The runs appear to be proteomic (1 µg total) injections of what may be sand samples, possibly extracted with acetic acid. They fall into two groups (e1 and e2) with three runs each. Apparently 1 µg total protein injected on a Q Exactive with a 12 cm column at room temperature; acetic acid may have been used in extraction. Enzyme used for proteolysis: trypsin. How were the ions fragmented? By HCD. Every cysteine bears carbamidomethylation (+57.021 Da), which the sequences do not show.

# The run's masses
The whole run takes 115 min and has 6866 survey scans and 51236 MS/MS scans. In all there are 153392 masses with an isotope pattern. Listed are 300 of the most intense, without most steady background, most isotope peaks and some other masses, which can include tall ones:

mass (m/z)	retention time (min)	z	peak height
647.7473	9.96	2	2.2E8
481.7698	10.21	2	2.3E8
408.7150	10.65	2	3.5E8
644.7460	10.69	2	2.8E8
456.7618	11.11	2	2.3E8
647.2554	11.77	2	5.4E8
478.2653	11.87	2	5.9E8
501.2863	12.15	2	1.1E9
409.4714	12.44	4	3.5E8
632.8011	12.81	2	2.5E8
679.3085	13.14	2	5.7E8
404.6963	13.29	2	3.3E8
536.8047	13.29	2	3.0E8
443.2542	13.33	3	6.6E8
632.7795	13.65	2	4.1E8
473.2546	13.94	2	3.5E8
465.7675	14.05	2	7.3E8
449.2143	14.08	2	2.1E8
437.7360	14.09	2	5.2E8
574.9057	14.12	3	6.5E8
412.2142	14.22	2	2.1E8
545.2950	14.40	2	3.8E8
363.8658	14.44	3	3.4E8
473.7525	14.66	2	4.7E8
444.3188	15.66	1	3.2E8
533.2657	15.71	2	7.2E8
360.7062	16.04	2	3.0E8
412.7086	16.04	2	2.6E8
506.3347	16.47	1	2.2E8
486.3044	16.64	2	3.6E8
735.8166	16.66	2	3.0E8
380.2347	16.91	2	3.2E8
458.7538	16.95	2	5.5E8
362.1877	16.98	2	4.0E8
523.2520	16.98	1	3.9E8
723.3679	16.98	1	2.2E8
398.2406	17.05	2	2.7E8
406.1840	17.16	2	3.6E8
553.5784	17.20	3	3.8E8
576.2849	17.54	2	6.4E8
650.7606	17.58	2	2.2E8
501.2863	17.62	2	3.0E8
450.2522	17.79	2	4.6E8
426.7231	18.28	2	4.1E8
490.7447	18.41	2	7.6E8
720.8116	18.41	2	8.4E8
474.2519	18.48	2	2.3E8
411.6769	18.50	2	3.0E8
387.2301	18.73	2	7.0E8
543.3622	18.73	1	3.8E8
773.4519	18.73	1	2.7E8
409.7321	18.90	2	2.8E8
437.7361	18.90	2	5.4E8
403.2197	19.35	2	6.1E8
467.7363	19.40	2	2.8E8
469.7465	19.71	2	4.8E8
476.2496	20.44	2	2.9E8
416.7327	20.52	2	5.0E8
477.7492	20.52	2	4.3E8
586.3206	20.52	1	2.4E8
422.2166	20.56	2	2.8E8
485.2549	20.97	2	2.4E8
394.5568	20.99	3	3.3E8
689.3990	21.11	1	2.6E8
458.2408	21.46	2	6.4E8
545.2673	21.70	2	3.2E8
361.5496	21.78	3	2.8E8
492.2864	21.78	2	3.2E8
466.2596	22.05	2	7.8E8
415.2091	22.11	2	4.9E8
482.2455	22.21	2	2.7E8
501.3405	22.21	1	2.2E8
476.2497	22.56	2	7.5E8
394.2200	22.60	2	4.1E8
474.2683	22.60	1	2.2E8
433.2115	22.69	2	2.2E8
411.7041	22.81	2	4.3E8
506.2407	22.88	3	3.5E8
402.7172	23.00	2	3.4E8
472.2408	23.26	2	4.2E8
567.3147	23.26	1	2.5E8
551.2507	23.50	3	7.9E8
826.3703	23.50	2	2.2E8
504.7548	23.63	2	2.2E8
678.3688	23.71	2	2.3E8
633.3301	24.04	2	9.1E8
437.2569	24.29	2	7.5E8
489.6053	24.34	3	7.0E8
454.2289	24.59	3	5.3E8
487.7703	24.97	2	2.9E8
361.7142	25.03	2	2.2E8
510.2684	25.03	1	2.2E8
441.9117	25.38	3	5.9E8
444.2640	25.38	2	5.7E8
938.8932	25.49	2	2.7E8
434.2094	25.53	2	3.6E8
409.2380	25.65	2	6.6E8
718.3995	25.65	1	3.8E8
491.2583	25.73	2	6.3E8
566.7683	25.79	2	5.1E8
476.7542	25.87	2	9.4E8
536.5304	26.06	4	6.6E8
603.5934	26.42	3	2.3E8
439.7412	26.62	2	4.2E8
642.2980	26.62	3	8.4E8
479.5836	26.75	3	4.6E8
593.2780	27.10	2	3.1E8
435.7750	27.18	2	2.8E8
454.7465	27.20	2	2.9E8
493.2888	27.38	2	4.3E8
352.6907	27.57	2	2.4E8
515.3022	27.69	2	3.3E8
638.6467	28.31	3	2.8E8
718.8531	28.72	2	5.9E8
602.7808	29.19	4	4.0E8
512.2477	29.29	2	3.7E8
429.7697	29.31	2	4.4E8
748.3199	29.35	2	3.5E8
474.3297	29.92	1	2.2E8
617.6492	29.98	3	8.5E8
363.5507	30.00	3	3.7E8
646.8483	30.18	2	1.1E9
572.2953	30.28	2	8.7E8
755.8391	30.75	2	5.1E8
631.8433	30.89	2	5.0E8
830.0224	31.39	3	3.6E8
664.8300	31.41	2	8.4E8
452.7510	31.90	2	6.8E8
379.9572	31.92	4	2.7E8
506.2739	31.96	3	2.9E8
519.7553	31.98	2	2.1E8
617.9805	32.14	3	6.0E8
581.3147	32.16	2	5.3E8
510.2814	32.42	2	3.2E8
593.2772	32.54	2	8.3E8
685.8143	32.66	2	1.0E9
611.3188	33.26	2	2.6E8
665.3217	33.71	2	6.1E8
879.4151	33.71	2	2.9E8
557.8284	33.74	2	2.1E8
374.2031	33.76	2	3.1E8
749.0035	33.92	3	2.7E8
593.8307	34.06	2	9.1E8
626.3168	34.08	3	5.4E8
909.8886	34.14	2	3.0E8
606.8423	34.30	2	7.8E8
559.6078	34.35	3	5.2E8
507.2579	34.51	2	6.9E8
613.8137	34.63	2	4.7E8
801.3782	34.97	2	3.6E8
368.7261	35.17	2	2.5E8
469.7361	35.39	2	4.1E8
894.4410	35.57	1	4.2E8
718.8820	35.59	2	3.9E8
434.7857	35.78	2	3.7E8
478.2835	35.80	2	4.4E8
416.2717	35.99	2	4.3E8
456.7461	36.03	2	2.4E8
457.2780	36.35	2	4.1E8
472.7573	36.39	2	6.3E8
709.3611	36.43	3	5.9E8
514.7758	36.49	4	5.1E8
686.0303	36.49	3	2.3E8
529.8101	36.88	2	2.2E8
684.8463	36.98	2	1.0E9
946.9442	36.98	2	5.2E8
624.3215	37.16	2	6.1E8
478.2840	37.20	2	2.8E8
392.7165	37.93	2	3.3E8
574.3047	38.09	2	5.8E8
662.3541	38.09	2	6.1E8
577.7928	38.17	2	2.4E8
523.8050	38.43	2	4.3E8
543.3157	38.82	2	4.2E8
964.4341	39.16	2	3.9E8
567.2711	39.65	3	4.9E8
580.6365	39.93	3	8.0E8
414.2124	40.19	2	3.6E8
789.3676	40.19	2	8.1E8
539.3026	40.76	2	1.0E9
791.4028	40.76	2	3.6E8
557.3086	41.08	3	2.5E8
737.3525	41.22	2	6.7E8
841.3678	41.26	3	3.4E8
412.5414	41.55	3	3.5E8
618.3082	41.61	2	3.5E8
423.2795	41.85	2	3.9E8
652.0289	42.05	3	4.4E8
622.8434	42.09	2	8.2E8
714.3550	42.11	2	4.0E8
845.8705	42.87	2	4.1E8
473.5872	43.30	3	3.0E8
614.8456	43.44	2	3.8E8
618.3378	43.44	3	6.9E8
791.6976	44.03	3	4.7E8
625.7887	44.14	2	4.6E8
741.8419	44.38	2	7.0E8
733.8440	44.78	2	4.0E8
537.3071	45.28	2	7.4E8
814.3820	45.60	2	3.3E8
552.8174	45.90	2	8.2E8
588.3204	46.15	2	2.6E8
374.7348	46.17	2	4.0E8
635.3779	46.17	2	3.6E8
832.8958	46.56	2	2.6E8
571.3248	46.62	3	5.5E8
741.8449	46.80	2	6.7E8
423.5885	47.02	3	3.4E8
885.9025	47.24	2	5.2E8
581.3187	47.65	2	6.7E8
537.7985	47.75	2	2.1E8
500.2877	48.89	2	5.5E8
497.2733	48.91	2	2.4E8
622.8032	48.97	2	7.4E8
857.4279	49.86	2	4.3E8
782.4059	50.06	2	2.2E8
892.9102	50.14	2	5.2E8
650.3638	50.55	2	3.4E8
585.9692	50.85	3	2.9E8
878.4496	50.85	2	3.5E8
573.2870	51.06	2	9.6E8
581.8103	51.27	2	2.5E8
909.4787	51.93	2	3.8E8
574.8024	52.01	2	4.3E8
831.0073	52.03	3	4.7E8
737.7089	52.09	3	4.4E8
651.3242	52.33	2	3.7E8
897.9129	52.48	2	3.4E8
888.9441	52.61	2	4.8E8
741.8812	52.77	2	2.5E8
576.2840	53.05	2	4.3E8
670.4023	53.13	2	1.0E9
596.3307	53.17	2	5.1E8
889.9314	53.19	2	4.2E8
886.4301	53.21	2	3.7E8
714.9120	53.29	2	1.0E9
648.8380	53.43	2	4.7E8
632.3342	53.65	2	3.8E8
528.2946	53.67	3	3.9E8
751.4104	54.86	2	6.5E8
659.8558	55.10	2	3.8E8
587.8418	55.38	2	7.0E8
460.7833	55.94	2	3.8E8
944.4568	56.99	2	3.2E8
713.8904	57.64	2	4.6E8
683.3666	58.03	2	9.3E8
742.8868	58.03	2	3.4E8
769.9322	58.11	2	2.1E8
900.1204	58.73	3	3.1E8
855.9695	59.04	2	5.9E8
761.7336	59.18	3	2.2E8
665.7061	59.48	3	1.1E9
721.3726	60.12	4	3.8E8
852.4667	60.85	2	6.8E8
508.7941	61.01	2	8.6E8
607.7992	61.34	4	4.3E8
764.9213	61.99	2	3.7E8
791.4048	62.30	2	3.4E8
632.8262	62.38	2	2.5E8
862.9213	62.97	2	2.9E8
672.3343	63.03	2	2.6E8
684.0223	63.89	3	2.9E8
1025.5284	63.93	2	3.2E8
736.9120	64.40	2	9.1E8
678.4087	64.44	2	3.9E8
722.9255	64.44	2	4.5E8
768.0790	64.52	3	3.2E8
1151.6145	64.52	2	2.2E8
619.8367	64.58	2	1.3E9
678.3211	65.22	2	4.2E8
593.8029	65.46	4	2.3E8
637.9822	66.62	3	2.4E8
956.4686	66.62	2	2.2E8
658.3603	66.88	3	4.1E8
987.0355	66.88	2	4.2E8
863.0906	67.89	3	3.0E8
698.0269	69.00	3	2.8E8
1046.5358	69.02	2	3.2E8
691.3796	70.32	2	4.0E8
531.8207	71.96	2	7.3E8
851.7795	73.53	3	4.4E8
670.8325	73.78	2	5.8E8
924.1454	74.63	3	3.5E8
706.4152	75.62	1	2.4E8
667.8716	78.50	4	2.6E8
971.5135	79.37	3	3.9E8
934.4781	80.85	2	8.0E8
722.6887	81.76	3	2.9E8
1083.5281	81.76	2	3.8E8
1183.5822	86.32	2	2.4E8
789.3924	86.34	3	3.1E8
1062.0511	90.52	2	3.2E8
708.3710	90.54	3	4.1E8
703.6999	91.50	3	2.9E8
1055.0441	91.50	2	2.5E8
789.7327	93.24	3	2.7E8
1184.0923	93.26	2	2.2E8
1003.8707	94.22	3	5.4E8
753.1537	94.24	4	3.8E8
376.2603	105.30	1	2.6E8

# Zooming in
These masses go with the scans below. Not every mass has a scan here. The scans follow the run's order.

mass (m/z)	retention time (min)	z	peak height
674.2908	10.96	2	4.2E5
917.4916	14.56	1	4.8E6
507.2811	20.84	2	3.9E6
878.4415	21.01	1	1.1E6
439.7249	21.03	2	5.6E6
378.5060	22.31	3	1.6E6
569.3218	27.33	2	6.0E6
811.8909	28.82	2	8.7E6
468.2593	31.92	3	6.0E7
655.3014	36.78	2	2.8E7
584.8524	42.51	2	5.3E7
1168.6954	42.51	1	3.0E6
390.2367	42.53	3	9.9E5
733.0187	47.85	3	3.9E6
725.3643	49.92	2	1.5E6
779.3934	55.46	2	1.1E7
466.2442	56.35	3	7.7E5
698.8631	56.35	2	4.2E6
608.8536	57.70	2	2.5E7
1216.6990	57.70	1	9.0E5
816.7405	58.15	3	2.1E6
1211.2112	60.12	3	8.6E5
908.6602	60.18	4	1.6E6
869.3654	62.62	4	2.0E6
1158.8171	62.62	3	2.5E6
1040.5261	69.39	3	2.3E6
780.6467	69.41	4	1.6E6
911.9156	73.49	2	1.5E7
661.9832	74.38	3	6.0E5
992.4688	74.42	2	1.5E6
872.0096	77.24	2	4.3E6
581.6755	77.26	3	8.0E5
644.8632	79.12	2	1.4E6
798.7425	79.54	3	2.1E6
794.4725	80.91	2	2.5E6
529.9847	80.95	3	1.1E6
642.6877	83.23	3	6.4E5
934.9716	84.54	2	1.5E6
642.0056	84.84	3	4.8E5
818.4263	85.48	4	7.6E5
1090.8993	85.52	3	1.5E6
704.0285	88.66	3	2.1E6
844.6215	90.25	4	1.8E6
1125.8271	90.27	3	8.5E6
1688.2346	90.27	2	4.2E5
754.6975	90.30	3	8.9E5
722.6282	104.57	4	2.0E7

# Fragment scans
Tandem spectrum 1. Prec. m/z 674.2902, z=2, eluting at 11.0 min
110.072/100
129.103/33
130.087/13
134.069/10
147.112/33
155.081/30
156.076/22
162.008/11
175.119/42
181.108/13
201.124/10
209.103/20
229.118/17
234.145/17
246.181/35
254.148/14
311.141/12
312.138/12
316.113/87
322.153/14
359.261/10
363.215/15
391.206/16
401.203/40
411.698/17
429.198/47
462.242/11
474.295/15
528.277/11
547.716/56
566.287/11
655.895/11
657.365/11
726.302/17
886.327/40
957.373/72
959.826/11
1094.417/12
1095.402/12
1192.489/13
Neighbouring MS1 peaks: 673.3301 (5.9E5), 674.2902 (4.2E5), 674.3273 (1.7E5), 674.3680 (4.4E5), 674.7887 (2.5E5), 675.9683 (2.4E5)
Candidate: PGVHACGYCGNR
Reliability: high, 99%
Could also be: none
Ion assignments:
110.072 → imm(H)
155.081 → b2
175.119 → y1
181.108 → HA-CO internal
209.103 → HA internal
254.148 → b3
363.215 → a4
391.206 → b4
462.242 → b5
547.716 → y9++
726.302 → y6
886.327 → y7
957.373 → y8
1094.417 → y9

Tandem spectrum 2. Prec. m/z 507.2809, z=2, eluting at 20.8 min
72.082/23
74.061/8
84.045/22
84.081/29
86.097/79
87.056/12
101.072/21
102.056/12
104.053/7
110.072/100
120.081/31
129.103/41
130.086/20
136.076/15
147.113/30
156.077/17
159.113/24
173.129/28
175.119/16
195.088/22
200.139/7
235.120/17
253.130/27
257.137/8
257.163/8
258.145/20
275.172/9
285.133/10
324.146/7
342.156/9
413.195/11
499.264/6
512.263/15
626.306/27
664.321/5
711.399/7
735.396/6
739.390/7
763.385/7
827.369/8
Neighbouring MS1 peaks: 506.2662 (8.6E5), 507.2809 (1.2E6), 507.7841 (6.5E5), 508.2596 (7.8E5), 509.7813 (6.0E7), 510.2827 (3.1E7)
Candidate: HGFAVNIQK
Reliability: high, 99%
Could also be: none
Ion assignments:
72.082 → imm(V)
84.045 → imm(Q-NH3)
84.081 → imm(K-NH3)
86.097 → imm(L/I)
87.056 → imm(N)
101.072 → imm(Q)
110.072 → imm(H)
120.081 → imm(F)
129.103 → y1-H2O
130.086 → y1-NH3
147.113 → y1
195.088 → b2
257.163 → y2-H2O
258.145 → y2-NH3
275.172 → y2
324.146 → b3-H2O
342.156 → b3
413.195 → b4
512.263 → b5
626.306 → b6
711.399 → a7
739.390 → b7

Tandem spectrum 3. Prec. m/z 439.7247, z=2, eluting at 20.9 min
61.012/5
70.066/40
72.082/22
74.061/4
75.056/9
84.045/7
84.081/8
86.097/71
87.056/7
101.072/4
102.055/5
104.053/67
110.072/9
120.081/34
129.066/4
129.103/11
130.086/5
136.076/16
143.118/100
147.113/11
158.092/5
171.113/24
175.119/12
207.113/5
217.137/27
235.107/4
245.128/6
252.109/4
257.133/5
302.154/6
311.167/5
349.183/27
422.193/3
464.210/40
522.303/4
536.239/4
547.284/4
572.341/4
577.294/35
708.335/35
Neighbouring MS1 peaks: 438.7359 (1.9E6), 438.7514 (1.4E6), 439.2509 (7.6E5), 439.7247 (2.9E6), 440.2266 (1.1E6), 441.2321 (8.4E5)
Candidate: GIMIDSSR
Reliability: high, 99%
Could also be: none
Ion assignments:
86.097 → imm(L/I)
104.053 → imm(M)
143.118 → a2
158.092 → y1-NH3
171.113 → b2
175.119 → y1
245.128 → y2-NH3
302.154 → b3
349.183 → y3
464.210 → y4
577.294 → y5
708.335 → y6

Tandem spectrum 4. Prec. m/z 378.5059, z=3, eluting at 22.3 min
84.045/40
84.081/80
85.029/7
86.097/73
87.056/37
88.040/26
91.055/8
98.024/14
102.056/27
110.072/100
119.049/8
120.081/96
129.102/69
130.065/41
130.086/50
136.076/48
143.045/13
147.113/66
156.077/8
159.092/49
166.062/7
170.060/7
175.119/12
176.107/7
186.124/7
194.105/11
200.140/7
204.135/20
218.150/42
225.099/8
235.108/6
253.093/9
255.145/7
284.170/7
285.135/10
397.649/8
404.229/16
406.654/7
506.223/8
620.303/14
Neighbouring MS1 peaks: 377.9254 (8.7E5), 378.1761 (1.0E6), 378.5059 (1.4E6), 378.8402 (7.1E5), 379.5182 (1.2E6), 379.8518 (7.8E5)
Candidate: NDFHSEWAK
Reliability: high, 99%
Could also be: none
Ion assignments:
84.045 → imm(E-H2O)
84.081 → imm(K-NH3)
87.056 → a1
88.040 → imm(D)
102.056 → imm(E)
110.072 → imm(H)
120.081 → imm(F)
129.102 → y1-H2O
130.086 → y1-NH3
147.113 → y1
159.092 → imm(W)
194.105 → y3-NH3++
200.140 → y2-H2O
218.150 → y2
225.099 → HS internal
285.135 → FH internal
404.229 → y3
620.303 → y5

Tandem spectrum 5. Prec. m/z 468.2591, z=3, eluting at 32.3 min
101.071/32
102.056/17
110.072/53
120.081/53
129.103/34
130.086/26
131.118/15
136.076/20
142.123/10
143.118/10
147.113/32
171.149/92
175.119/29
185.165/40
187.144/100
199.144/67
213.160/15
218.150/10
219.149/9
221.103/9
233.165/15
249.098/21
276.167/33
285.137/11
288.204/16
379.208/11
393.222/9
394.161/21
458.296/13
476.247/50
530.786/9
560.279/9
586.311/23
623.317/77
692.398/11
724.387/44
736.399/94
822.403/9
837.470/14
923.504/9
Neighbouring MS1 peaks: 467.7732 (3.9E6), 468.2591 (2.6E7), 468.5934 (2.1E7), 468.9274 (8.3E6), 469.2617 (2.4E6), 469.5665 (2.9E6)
Candidate: unidentified

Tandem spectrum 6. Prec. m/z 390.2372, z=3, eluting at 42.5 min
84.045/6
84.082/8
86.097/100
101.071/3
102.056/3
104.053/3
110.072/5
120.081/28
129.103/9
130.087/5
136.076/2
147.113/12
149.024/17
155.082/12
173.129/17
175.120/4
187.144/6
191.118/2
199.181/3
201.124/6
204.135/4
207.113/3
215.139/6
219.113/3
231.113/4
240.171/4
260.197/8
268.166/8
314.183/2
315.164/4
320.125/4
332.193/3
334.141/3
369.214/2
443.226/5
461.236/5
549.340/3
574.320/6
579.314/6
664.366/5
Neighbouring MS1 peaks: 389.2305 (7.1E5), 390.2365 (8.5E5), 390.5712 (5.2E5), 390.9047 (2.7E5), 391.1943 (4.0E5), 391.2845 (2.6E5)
Candidate: ITPGILLEQGK
Reliability: high, 99%
Could also be: none
Ion assignments:
84.045 → imm(E-H2O)
84.082 → imm(K-NH3)
86.097 → imm(L/I)
101.071 → imm(Q)
102.056 → imm(E)
129.103 → y1-H2O
130.087 → y1-NH3
147.113 → y1
155.082 → PG internal
187.144 → a2
204.135 → y2
215.139 → b2
268.166 → PGI internal
314.183 → y3-H2O
315.164 → y3-NH3
332.193 → y3
369.214 → b4
443.226 → y4-H2O
461.236 → y4
574.320 → y5

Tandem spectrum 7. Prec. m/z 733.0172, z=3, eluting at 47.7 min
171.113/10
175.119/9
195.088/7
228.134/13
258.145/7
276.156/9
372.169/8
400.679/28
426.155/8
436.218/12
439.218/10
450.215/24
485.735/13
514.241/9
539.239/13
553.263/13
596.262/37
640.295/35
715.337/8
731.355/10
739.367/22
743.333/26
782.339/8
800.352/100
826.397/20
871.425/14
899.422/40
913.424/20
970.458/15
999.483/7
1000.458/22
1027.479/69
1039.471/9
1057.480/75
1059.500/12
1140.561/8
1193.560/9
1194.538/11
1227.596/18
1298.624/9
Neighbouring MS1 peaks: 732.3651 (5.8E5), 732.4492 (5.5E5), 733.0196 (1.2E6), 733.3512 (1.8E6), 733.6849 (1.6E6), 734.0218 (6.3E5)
Candidate: HGACLGFGVAGLGSSSVSNYEK
Reliability: high, 99%
Could also be: none
Ion assignments:
171.113 → LG internal
195.088 → b2
228.134 → GVA internal
258.145 → y2-H2O
276.156 → y2
372.169 → b7++
400.679 → b8++
426.155 → b4
439.218 → y3
450.215 → b9++
485.735 → b10++
514.241 → b11++
539.239 → b5
553.263 → y4
596.262 → b6
640.295 → y5
715.337 → a7
739.367 → y6
743.333 → b7
782.339 → b8-H2O
800.352 → b8
826.397 → y7
871.425 → a9
899.422 → b9
913.424 → y8
970.458 → b10
999.483 → a11
1000.458 → y9
1027.479 → b11
1039.471 → y10-H2O
1057.480 → y10
1140.561 → b12
1227.596 → y12
1298.624 → y13

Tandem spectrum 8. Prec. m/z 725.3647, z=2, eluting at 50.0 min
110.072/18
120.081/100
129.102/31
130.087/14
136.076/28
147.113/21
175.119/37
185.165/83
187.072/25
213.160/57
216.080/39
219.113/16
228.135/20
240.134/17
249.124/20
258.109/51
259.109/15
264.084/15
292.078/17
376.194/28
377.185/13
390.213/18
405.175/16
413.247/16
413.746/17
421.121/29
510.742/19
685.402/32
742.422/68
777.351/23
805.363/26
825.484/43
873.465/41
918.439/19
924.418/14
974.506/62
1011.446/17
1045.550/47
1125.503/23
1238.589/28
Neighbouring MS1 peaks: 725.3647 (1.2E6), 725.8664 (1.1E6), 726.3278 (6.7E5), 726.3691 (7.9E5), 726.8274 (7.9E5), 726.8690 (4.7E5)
Candidate: ADAFATMGPLVSNR
Reliability: high, 99%
Could also be: none
Ion assignments:
120.081 → imm(F)
175.119 → y1
187.072 → b2
219.113 → AF internal
258.109 → b3
376.194 → y3
377.185 → a4
405.175 → b4
685.402 → y6
742.422 → y7
873.465 → y8
974.506 → y9
1045.550 → y10
Another precursor seems to contribute: IVLNSFSNGEWGK (2+, m/z 725.87): y1 147.113, b2 213.160, y3 390.213, y7 777.351, y8 924.418, y10 1125.503, y11 1238.589

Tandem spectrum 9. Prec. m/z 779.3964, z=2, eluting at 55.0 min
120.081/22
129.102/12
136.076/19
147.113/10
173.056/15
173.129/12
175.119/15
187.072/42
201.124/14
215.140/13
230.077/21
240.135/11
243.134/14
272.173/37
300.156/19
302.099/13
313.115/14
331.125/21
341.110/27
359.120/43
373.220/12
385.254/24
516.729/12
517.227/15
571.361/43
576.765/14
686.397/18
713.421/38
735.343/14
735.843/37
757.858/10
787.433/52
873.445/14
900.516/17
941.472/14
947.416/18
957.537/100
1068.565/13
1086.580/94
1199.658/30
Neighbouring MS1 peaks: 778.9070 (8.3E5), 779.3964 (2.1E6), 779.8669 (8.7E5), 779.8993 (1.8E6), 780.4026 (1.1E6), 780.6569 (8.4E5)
Candidate: GDGEIEGLTDSVLPR
Reliability: high, 99%
Could also be: none
Ion assignments:
173.056 → b2
175.119 → y1
187.072 → GE internal
215.140 → LT internal
230.077 → b3
243.134 → EI internal
272.173 → y2
300.156 → GEI internal
302.099 → DGE internal
331.125 → a4
341.110 → b4-H2O
359.120 → b4
385.254 → y3
571.361 → y5
787.433 → y7
900.516 → y8
957.537 → y9
1068.565 → y10-H2O
1086.580 → y10
1199.658 → y11

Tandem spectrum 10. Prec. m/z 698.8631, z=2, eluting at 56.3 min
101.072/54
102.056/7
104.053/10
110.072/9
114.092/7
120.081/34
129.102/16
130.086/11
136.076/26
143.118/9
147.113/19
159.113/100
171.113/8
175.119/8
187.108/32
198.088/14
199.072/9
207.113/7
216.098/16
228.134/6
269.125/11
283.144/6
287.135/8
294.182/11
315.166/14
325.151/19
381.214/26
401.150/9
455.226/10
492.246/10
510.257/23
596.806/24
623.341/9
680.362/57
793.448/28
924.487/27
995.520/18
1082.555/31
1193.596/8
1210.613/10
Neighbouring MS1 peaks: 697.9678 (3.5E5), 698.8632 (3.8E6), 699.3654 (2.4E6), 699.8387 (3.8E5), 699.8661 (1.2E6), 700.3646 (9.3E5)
Candidate: SVQSAMLGIESFK
Reliability: high, 99%
Could also be: none
Ion assignments:
101.072 → imm(Q)
102.056 → imm(E)
104.053 → imm(M)
120.081 → imm(F)
129.102 → y1-H2O
130.086 → y1-NH3
143.118 → LG-CO internal
147.113 → y1
159.113 → a2
171.113 → LG internal
187.108 → b2
198.088 → QS-H2O internal
216.098 → QS internal
228.134 → VQ internal
269.125 → QSA-H2O internal
287.135 → QSA internal
294.182 → y2
315.166 → b3
381.214 → y3
455.226 → b5-H2O
492.246 → y4-H2O
510.257 → y4
596.806 → y11-H2O++
623.341 → y5
680.362 → y6
793.448 → y7
924.487 → y8
995.520 → y9
1082.555 → y10
1193.596 → y11-NH3
1210.613 → y11

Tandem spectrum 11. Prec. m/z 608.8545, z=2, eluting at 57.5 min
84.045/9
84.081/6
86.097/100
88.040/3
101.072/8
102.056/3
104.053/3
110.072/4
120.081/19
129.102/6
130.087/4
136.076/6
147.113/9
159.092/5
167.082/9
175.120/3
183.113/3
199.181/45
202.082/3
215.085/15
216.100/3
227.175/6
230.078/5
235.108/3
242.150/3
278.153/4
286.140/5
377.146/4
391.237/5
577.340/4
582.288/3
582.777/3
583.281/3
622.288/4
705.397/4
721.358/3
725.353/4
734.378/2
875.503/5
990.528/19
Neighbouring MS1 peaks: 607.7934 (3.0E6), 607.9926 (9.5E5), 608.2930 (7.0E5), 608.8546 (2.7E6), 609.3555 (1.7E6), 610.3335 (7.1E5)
Candidate: LIDGLQSVLMK
Reliability: high, 99%
Could also be: none
Ion assignments:
84.045 → imm(Q-NH3)
84.081 → imm(K-NH3)
86.097 → imm(L/I)
88.040 → imm(D)
101.072 → imm(Q)
104.053 → imm(M)
129.102 → y1-H2O
130.087 → y1-NH3
147.113 → y1
199.181 → a2
216.100 → QS internal
227.175 → b2
242.150 → LQ internal
278.153 → y2
286.140 → IDG internal
391.237 → y3
577.340 → y5
705.397 → y6
875.503 → y8
990.528 → y9

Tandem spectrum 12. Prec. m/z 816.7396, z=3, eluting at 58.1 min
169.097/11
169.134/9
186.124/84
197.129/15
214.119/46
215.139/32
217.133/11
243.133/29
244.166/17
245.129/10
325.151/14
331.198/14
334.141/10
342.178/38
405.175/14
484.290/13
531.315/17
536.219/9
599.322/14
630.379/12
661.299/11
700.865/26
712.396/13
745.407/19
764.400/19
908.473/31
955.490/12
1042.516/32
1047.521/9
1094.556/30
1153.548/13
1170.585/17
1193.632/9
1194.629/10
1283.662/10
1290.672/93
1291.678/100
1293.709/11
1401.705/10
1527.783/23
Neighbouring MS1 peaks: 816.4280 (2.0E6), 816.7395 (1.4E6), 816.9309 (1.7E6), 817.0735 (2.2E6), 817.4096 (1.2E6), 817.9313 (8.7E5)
Candidate: LEFGNGTTTPFLQSNEIDSHLK
Reliability: fairly high, 90%
Could also be: none
Ion assignments:
215.139 → a2
243.133 → b2
334.141 → EFG internal
484.290 → y4
599.322 → y5
712.396 → y6
764.400 → y13++
955.490 → y8
1042.516 → y9
1094.556 → y20-H2O++
1153.548 → y10-NH3
1170.585 → y10
1283.662 → y11
1527.783 → y13
Another precursor seems to contribute: NVQPVWYDVSLSPK (2+, m/z 816.43): b2 214.119, y2 244.166, y3 331.198, b3 342.178, y5 531.315, y7 745.407, y8 908.473, y10 1193.632, y11 1290.672

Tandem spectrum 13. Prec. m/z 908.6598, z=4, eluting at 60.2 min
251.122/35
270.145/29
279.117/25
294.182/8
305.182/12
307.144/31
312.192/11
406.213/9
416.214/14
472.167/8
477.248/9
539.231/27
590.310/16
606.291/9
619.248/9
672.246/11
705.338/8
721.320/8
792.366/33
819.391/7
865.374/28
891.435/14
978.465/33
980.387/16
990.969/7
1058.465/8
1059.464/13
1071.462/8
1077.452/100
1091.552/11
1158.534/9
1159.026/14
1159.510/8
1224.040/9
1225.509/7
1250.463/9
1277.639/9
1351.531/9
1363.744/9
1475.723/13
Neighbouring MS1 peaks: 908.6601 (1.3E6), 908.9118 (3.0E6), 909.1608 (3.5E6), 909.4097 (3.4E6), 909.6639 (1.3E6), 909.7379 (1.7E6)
Candidate: STVQPTLICLTAQHLCDNVENCPDGSDEAVCK
Reliability: fairly high, 90%
Could also be: none
Ion assignments:
270.145 → b3-H2O
294.182 → PTL-H2O internal
307.144 → y2
312.192 → PTL internal
406.213 → y3
416.214 → b4
472.167 → PDGSD internal
477.248 → y4
539.231 → y10++
606.291 → y5
619.248 → y11++
721.320 → y6
865.374 → y8
1077.452 → y10
1351.531 → y12
Another precursor seems to contribute: MFMSISDEHGDPTGELSVSDNGLMR (3+, m/z 909.07): b2 279.117, y5 590.310, y6 705.338, y7 792.366, y8 891.435, y9 978.465, y10 1091.552, y14 1475.723

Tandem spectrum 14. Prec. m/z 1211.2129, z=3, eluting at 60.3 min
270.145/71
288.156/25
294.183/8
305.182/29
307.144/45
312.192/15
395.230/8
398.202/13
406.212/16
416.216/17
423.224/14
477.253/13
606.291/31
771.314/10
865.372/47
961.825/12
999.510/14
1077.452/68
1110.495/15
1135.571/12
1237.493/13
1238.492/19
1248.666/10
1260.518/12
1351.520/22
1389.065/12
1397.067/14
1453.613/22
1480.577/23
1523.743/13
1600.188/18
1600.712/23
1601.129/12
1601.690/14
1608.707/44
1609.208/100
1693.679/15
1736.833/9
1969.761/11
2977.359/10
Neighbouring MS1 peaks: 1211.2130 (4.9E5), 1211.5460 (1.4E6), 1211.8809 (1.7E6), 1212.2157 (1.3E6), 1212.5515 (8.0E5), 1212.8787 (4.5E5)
Same neutral mass as scan 13, in a different charge state and at about the same time. Shared peaks include that scan's b4, y2, y3, y4, y5, y8, y10 and y12.
Candidate: STVQPTLICLTAQHLCDNVENCPDGSDEAVCK
Reliability: fairly high, 90%
Could also be: none
Ion assignments:
270.145 → b3-H2O
288.156 → b3
294.183 → PTL-H2O internal
307.144 → y2
312.192 → PTL internal
398.202 → b4-H2O
406.212 → y3
416.216 → b4
477.253 → y4
606.291 → y5
865.372 → y8
1077.452 → y10
1237.493 → y11
1238.492 → y11 isotope
1351.520 → y12
1480.577 → y13
1600.188 → y28-NH3++
1608.707 → y28++
1609.208 → y28++ isotope
1693.679 → y15

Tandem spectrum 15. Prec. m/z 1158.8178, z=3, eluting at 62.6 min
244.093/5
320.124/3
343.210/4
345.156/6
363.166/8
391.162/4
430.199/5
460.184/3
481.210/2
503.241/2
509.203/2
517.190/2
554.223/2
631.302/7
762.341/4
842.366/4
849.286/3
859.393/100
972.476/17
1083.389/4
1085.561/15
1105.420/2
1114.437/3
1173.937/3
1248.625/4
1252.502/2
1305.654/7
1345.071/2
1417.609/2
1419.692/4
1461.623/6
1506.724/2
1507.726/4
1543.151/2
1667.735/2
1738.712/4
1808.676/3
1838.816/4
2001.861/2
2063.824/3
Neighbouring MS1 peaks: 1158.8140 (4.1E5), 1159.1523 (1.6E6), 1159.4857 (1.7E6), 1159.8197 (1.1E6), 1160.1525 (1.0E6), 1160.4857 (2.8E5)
Candidate: ADGFYSFGECSDHYTACSNGYLIPMQCPAR
Reliability: high, 99%
Could also be: none
Ion assignments:
244.093 → b3
320.124 → DGF internal
343.210 → y3
363.166 → a4
391.162 → b4
430.199 → y7++
503.241 → y4
517.190 → PMQC internal
554.223 → b5
631.302 → y5
762.341 → y6
842.366 → y7-NH3
859.393 → y7
972.476 → y8
1085.561 → y9
1248.625 → y10
1305.654 → y11
1419.692 → y12
1506.724 → y13
1507.726 → y13 isotope
1808.676 → b16

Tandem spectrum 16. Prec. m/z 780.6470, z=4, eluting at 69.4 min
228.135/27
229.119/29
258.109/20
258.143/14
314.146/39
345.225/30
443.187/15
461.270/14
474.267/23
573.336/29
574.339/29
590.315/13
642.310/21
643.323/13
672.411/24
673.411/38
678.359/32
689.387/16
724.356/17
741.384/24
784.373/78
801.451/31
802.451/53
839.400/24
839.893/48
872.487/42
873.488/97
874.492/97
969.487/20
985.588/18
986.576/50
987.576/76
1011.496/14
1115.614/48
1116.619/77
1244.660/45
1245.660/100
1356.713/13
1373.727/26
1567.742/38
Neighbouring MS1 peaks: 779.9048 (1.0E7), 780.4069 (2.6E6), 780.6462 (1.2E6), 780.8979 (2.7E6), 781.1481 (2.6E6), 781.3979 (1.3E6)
Candidate: LNADVEVIDLQTIQPWDEDHVVESVQK
Reliability: fairly high, 90%
Could also be: none
Ion assignments:
228.135 → b2
258.143 → y2-NH3
461.270 → y4
590.315 → y5
642.310 → b6
689.387 → y6
724.356 → b7-NH3
741.384 → b7
784.373 → y13++
839.400 → y14-H2O++
839.893 → y14-NH3++
969.487 → b9
1567.742 → y13

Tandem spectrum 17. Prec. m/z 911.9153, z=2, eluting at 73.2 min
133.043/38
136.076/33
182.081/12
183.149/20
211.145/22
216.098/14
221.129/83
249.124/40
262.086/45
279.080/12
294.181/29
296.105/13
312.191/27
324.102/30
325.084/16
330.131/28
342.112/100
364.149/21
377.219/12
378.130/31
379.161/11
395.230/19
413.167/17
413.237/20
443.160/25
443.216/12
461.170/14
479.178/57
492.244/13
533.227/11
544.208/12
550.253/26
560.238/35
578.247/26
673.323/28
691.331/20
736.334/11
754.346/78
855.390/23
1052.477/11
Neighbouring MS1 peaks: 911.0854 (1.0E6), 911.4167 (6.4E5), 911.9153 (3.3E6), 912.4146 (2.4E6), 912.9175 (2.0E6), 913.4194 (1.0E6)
Candidate: TFDDVLYNTPLTTCY
Reliability: high, 99%
Could also be: none
Ion assignments:
133.043 → imm(C(cam))
136.076 → imm(Y)
182.081 → y1
183.149 → PL-CO internal
211.145 → PL internal
216.098 → NT internal
221.129 → a2
249.124 → b2
262.086 → TC internal
294.181 → TPL-H2O internal
312.191 → TPL internal
324.102 → y2-H2O
330.131 → DDV internal
342.112 → y2
364.149 → b3
378.130 → FDD internal
379.161 → YNT internal
413.237 → TPLT internal
443.160 → y3
443.216 → DDVL internal
461.170 → b4-H2O
479.178 → b4
492.244 → LYNT internal
544.208 → y4
550.253 → a5
560.238 → b5-H2O
578.247 → b5
673.323 → b6-H2O
691.331 → b6
736.334 → y6-H2O
754.346 → y6
855.390 → y7

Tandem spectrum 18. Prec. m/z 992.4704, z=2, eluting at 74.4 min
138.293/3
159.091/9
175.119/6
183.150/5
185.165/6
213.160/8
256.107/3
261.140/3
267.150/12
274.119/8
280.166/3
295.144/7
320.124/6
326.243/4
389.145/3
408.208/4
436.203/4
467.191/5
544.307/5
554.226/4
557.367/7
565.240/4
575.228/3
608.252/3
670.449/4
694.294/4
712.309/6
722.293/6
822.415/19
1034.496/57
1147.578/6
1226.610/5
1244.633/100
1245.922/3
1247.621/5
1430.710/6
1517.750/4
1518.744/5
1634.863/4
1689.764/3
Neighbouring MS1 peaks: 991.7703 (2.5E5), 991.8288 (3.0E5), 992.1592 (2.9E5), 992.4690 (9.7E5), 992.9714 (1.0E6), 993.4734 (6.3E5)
Candidate: FFGDSWPIPDMQTSSLR
Reliability: high, 99%
Could also be: none
Ion assignments:
159.091 → imm(W)
175.119 → y1
256.107 → SW-H2O internal
267.150 → a2
274.119 → SW internal
295.144 → b2
320.124 → FGD internal
389.145 → DSW internal
467.191 → b4
554.226 → b5
722.293 → b6-H2O
822.415 → y7
1034.496 → y9
1147.578 → y10
1226.610 → y11-H2O
1244.633 → y11
1430.710 → y12
1517.750 → y13
1518.744 → y13 isotope

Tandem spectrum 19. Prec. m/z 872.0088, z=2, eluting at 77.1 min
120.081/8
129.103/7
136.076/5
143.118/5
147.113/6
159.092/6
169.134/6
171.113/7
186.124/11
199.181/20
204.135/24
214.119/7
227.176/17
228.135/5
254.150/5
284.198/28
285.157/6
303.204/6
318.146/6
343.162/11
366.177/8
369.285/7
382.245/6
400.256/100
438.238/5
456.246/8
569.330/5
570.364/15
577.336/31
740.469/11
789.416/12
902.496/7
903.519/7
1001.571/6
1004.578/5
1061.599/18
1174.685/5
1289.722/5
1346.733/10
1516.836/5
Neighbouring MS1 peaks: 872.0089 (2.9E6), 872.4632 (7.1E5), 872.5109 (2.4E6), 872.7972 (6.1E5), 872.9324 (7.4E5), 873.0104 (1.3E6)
Candidate: ILGLGDLGTYGIGIPVGK
Reliability: high, 99%
Could also be: none
Ion assignments:
129.103 → y1-H2O
136.076 → imm(Y)
143.118 → LG-CO internal
147.113 → y1
171.113 → LG internal
186.124 → y2-H2O
199.181 → a2
204.135 → y2
227.176 → b2
228.135 → GLG internal
254.150 → PVG internal
284.198 → b3
303.204 → y3
343.162 → GLGD internal
382.245 → y4-H2O
400.256 → y4
569.330 → b6
570.364 → y6
740.469 → y8
1004.578 → y10
1061.599 → y11
1174.685 → y12
1289.722 → y13
1346.733 → y14
1516.836 → y16

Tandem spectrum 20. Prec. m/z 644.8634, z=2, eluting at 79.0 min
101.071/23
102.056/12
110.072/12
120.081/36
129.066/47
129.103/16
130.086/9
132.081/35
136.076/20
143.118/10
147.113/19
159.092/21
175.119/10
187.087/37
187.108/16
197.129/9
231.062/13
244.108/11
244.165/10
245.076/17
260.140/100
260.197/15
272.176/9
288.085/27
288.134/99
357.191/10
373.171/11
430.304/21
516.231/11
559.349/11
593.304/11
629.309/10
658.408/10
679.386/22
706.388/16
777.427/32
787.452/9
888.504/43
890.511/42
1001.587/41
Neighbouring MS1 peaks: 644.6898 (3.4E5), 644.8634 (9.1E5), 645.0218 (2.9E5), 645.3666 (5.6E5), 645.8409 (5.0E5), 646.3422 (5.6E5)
Candidate: TWITEVEGILK
Reliability: high, 99%
Could also be: none
Ion assignments:
102.056 → imm(E)
129.103 → y1-H2O
130.086 → y1-NH3
147.113 → y1
159.092 → imm(W)
260.140 → a2
260.197 → y2
288.134 → b2
430.304 → y4
559.349 → y5
658.408 → y6
787.452 → y7
888.504 → y8
1001.587 → y9
Another precursor seems to contribute: DDGIIALAEAFR (2+, m/z 645.84): y1 175.119, b2 231.062, b3 288.085, y5 593.304, y6 706.388, y7 777.427, y8 890.511

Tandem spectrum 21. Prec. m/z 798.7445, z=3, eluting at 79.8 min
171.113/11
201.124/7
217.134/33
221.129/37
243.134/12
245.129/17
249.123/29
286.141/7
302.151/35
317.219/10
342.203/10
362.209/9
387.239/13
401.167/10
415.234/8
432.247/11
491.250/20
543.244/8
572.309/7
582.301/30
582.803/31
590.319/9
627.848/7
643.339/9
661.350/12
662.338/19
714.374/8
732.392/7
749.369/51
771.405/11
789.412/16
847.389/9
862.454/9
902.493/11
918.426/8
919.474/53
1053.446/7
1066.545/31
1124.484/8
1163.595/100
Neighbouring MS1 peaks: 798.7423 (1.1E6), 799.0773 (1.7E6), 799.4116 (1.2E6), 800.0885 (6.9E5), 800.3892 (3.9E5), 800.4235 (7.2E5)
Candidate: TFLEVAAGIDDVPFGISTEDAVK
Reliability: high, 99%
Could also be: none
Ion assignments:
171.113 → VA internal
201.124 → IS internal
217.134 → PF-CO internal
221.129 → a2
243.134 → LE internal
245.129 → PF internal
249.123 → b2
286.141 → GID internal
302.151 → PFG internal
317.219 → y3
342.203 → LEV internal
362.209 → b3
401.167 → GIDD internal
415.234 → PFGI internal
432.247 → y4
491.250 → b4
572.309 → b5-H2O
582.301 → y11++
582.803 → y11++ isotope
590.319 → b5
643.339 → b6-H2O
661.350 → b6
662.338 → y6
714.374 → b7-H2O
732.392 → b7
749.369 → y7
771.405 → b8-H2O
789.412 → b8
862.454 → y8
902.493 → b9
919.474 → y9
1066.545 → y10
1163.595 → y11

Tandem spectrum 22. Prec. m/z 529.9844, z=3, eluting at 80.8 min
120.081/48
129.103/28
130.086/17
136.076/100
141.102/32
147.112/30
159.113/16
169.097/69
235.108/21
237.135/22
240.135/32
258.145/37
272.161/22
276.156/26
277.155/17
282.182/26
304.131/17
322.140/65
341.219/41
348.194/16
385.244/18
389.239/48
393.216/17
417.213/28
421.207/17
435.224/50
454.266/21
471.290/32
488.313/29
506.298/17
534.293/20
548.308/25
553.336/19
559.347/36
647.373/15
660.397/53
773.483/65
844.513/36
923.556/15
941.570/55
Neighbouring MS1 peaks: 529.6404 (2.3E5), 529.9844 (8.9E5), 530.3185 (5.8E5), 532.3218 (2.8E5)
Candidate: VSAYLLPALTAVLEK
Reliability: high, 99%
Could also be: none
Ion assignments:
129.103 → y1-H2O
130.086 → y1-NH3
136.076 → imm(Y)
147.112 → y1
159.113 → a2
169.097 → b2-H2O
235.108 → AY internal
240.135 → b3-H2O
258.145 → b3
272.161 → TAV internal
276.156 → y2
277.155 → YL internal
282.182 → LPA internal
304.131 → SAY-H2O internal
322.140 → SAY internal
348.194 → AYL internal
385.244 → LTAV internal
389.239 → y3
393.216 → a4
421.207 → b4
435.224 → SAYL internal
454.266 → PALTA internal
471.290 → y9++
488.313 → y4
506.298 → a5
534.293 → b5
553.336 → PALTAV internal
559.347 → y5
647.373 → b6
660.397 → y6
773.483 → y7
844.513 → y8
923.556 → y9-H2O
941.570 → y9

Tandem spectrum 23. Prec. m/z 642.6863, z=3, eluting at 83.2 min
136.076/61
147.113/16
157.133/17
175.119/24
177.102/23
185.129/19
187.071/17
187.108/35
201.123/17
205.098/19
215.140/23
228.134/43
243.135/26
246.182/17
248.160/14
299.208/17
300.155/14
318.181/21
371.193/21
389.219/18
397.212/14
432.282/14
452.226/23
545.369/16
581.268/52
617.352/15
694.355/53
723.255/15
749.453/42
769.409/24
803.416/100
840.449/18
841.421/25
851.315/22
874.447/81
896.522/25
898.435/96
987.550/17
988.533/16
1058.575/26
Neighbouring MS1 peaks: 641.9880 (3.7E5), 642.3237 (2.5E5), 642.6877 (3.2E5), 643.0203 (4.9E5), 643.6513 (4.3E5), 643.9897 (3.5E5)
Candidate: GGLVEIEAVAIAGEIEEVK
Reliability: high, 99%
Could also be: none
Ion assignments:
147.113 → y1
228.134 → b3
246.182 → y2
300.155 → EAV internal
371.193 → EAVA internal
617.352 → y5
769.409 → b8
803.416 → y7
874.447 → y8
1058.575 → y10
Another precursor seems to contribute: DVGPAVESYIGFIENYR (3+, m/z 643.65): y1 175.119, y3 452.226, y4 581.268, y5 694.355, y6 841.421

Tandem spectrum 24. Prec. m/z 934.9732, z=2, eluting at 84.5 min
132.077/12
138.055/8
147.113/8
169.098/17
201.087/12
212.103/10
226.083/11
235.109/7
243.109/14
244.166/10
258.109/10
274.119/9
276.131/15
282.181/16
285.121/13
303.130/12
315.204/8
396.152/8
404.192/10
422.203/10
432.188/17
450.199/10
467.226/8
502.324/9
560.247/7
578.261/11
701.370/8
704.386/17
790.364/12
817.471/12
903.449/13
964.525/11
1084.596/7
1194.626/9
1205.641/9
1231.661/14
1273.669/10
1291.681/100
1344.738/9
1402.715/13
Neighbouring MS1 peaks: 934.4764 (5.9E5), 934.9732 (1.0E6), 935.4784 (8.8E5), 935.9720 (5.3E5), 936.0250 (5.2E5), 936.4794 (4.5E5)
Candidate: no peptide assigned

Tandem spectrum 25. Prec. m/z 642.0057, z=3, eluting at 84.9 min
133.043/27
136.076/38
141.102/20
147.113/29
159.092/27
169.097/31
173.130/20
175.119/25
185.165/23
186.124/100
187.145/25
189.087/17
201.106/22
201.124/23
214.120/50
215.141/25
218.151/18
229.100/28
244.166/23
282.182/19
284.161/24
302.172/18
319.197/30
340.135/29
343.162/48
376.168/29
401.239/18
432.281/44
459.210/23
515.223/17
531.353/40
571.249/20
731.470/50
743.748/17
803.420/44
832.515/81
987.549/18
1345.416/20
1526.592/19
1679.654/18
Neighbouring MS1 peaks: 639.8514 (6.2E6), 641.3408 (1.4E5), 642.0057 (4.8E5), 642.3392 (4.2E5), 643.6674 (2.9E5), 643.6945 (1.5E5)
Candidate: NVEPMFTCITSLVLTAK
Reliability: high, 99%
Could also be: none
Ion assignments:
133.043 → imm(C(cam))
147.113 → y1
186.124 → a2
187.145 → IT-CO internal
189.087 → TS internal
201.106 → PM-CO internal
201.124 → y2-NH3
214.120 → b2
215.141 → IT internal
218.151 → y2
229.100 → PM internal
302.172 → y3-NH3
319.197 → y3
343.162 → b3
376.168 → PMF internal
401.239 → TSLV internal
432.281 → y4
531.353 → y5
571.249 → b5
731.470 → y7
832.515 → y8

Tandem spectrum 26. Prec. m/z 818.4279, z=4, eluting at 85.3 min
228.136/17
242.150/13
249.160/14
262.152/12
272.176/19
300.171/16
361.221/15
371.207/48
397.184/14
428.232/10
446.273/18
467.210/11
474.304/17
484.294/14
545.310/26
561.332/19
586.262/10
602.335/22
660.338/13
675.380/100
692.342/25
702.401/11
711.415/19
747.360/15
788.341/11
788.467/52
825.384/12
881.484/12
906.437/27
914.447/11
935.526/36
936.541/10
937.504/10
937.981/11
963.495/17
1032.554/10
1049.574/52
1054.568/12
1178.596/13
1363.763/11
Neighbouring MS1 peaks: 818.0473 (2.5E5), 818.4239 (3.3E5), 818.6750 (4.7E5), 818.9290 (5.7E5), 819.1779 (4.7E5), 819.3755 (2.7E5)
Candidate: AIWIQVTSPTNWPNNANSNINFINSIVSR
Reliability: fairly high, 90%
Could also be: none
Ion assignments:
228.136 → QV internal
242.150 → IQ internal
262.152 → y2
272.176 → IW-CO internal
300.171 → IW internal
361.221 → y3
371.207 → b3
397.184 → PNNA internal
428.232 → WIQ internal
474.304 → y4
484.294 → b4
561.332 → y5
675.380 → y6
711.415 → b6
788.467 → y7
881.484 → b8-H2O
935.526 → y8
1032.554 → y9-NH3
1049.574 → y9

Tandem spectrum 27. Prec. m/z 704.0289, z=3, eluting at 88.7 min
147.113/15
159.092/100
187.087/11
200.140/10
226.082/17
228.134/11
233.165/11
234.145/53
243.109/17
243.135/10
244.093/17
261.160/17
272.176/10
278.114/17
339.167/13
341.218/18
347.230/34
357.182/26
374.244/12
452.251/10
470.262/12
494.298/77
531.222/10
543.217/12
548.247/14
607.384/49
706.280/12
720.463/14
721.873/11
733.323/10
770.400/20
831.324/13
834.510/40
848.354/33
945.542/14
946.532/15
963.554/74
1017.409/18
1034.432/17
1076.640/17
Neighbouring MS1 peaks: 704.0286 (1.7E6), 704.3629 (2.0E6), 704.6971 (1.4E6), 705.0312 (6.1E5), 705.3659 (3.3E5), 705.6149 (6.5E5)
Candidate: AAYNQNADWIENLLFLSK
Reliability: high, 99%
Could also be: none
Ion assignments:
147.113 → y1
159.092 → imm(W)
200.140 → NL-CO internal
226.082 → EN-H2O internal
228.134 → NL internal
233.165 → LF-CO internal
234.145 → y2
243.109 → NQ internal
243.135 → IE internal
244.093 → EN internal
261.160 → LF internal
278.114 → YN internal
341.218 → NLL internal
347.230 → y3
374.244 → LLF internal
470.262 → IENL internal
494.298 → y4
531.222 → b5-NH3
548.247 → b5
607.384 → y5
720.463 → y6
733.323 → b7
831.324 → b8-NH3
834.510 → y7
848.354 → b8
945.542 → y8-H2O
946.532 → y8-NH3
963.554 → y8
1017.409 → b9-NH3
1034.432 → b9
1076.640 → y9

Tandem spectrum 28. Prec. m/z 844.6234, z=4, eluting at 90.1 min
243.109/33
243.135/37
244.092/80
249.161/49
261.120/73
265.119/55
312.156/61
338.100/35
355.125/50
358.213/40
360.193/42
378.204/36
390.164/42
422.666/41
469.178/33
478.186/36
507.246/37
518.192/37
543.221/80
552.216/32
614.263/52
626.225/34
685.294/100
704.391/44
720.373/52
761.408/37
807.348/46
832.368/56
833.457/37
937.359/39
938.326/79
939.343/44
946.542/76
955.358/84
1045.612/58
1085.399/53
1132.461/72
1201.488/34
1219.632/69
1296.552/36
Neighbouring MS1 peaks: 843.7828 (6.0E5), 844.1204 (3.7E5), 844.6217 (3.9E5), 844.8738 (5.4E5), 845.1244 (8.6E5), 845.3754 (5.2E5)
Candidate: QSSCYSNQFVPVDCAAAFGNEYITYIENQ
Reliability: low, 60%
Could also be: none
Ion assignments:
243.109 → y2-H2O
244.092 → y2-NH3
261.120 → y2
312.156 → PVD internal
360.193 → YIT-H2O internal
378.204 → YIT internal
390.164 → y3
507.246 → EYIT internal
543.221 → PVDCA internal
614.263 → PVDCAA internal
626.225 → b5
938.326 → b8-NH3
955.358 → b8
1085.399 → b9-NH3
1201.488 → b10

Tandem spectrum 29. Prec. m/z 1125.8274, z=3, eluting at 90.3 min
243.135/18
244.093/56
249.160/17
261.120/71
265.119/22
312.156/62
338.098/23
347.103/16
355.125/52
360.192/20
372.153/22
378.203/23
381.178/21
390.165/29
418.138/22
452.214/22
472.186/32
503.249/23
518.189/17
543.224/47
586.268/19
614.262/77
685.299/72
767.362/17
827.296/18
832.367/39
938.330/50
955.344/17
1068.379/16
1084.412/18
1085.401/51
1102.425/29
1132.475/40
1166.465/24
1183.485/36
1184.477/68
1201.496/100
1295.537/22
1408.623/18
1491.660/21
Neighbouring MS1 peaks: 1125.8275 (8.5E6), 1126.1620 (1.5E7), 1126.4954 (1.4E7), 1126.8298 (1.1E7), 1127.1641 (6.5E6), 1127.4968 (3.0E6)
Candidate: QSSCYSNQFVPVDCAAAFGNEYITYIENQ
Reliability: fairly high, 90%
Could also be: none
Ion assignments:
243.135 → IE internal
244.093 → y2-NH3
261.120 → y2
265.119 → TY internal
312.156 → PVD internal
347.103 → DCA internal
360.192 → YIT-H2O internal
372.153 → y3-H2O
378.203 → YIT internal
390.165 → y3
418.138 → DCAA internal
472.186 → PVDC internal
503.249 → y4
543.224 → PVDCA internal
614.262 → PVDCAA internal
767.362 → y6
827.296 → b7
938.330 → b8-NH3
955.344 → b8
1084.412 → b9-H2O
1085.401 → b9-NH3
1102.425 → b9
1183.485 → b10-H2O
1184.477 → b10-NH3
1201.496 → b10

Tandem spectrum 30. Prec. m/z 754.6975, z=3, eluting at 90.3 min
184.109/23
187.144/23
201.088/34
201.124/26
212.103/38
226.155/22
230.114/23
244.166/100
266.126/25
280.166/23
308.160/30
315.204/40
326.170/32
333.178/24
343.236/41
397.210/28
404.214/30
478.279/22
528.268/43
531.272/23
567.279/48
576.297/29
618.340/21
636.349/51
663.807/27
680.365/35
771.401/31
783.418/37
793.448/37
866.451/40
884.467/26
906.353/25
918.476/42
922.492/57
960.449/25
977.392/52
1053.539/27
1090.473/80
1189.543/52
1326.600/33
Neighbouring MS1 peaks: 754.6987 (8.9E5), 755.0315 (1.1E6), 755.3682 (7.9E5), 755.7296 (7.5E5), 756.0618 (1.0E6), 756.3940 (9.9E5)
Candidate: QTIAEVFFHVLADDDMDAPK
Reliability: fairly high, 90%
Could also be: none
Ion assignments:
201.088 → AE internal
212.103 → b2-H2O
226.155 → y2-H2O
230.114 → b2
244.166 → y2
315.204 → y3
326.170 → b3-NH3
397.210 → b4-NH3
528.268 → b9-H2O++
531.272 → VFFH internal
663.807 → y12++
771.401 → b7-H2O
906.353 → y8
918.476 → b8-H2O
960.449 → y17++
977.392 → y9
1090.473 → y10
1189.543 → y11
1326.600 → y12

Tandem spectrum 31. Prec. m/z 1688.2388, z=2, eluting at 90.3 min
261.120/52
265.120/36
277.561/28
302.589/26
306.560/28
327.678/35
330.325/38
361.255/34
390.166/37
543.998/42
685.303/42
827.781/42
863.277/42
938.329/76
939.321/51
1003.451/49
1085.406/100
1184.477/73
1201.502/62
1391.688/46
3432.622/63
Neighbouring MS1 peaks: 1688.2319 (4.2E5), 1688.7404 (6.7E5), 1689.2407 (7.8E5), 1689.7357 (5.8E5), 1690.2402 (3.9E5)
The same neutral mass as scan 29, at another charge and at about the same time. Recurring here: scan 29's b10, y2 and y3.
Candidate: QSSCYSNQFVPVDCAAAFGNEYITYIENQ
Reliability: low, 60%
Could also be: none
Ion assignments:
261.120 → y2
390.166 → y3
938.329 → b8-NH3
1085.406 → b9-NH3
1184.477 → b10-NH3
1201.502 → b10

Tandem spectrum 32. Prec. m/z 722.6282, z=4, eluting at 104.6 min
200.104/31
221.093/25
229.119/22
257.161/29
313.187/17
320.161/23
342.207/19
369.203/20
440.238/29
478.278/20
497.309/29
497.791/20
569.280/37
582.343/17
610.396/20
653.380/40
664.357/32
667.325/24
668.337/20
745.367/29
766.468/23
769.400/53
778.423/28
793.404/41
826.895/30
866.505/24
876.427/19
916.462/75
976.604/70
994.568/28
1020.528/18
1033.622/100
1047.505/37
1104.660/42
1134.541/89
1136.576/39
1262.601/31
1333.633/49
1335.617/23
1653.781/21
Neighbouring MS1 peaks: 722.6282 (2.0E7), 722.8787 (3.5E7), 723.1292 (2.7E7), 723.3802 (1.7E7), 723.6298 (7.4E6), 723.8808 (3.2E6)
Candidate: GAGVGLGLVAAAGAAVYGVAQSMFTVEAGHR
Reliability: high, 99%
Could also be: none
Ion assignments:
200.104 → AQ internal
221.093 → YG internal
229.119 → VE internal
313.187 → VAAA internal
320.161 → VYG internal
369.203 → y3
440.238 → y4
569.280 → y5
667.325 → y12++
668.337 → y6
745.367 → y14++
769.400 → y7
826.895 → y15++
866.505 → b11
876.427 → y16++
916.462 → y8
994.568 → b13
1047.505 → y9
1134.541 → y10
1262.601 → y11
1333.633 → y12

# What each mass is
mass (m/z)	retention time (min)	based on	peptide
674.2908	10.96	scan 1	PGVHACGYCGNR
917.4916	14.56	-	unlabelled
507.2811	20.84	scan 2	HGFAVNIQK
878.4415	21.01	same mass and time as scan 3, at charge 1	GIMIDSSR
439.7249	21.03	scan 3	GIMIDSSR
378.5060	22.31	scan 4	NDFHSEWAK
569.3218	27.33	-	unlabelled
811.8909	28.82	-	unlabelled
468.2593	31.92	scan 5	unlabelled
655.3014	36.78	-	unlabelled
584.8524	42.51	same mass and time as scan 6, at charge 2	ITPGILLEQGK
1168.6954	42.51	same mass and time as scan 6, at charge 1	ITPGILLEQGK
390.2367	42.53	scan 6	ITPGILLEQGK
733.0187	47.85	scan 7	HGACLGFGVAGLGSSSVSNYEK
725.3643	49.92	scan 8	ADAFATMGPLVSNR
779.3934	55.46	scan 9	GDGEIEGLTDSVLPR
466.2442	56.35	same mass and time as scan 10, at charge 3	SVQSAMLGIESFK
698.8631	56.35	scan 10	SVQSAMLGIESFK
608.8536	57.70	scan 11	LIDGLQSVLMK
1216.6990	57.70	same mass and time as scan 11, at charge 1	LIDGLQSVLMK
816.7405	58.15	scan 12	LEFGNGTTTPFLQSNEIDSHLK
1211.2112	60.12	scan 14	STVQPTLICLTAQHLCDNVENCPDGSDEAVCK
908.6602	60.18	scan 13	STVQPTLICLTAQHLCDNVENCPDGSDEAVCK
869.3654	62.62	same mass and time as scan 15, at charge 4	ADGFYSFGECSDHYTACSNGYLIPMQCPAR
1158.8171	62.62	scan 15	ADGFYSFGECSDHYTACSNGYLIPMQCPAR
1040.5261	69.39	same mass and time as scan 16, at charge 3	LNADVEVIDLQTIQPWDEDHVVESVQK
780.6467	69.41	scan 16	LNADVEVIDLQTIQPWDEDHVVESVQK
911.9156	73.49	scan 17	TFDDVLYNTPLTTCY
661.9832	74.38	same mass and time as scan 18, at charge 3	FFGDSWPIPDMQTSSLR
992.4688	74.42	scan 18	FFGDSWPIPDMQTSSLR
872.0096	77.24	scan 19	ILGLGDLGTYGIGIPVGK
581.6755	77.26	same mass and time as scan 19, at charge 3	ILGLGDLGTYGIGIPVGK
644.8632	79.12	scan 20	TWITEVEGILK
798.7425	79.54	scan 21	TFLEVAAGIDDVPFGISTEDAVK
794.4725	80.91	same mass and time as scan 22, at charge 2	VSAYLLPALTAVLEK
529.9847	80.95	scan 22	VSAYLLPALTAVLEK
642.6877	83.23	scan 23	GGLVEIEAVAIAGEIEEVK
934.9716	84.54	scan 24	unlabelled
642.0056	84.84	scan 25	NVEPMFTCITSLVLTAK
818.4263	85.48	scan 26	AIWIQVTSPTNWPNNANSNINFINSIVSR
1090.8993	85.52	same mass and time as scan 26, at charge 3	AIWIQVTSPTNWPNNANSNINFINSIVSR
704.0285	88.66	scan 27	AAYNQNADWIENLLFLSK
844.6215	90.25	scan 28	QSSCYSNQFVPVDCAAAFGNEYITYIENQ (uncertain)
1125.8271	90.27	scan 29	QSSCYSNQFVPVDCAAAFGNEYITYIENQ
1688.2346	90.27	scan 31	QSSCYSNQFVPVDCAAAFGNEYITYIENQ (uncertain)
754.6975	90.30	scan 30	QTIAEVFFHVLADDDMDAPK
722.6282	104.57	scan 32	GAGVGLGLVAAAGAAVYGVAQSMFTVEAGHR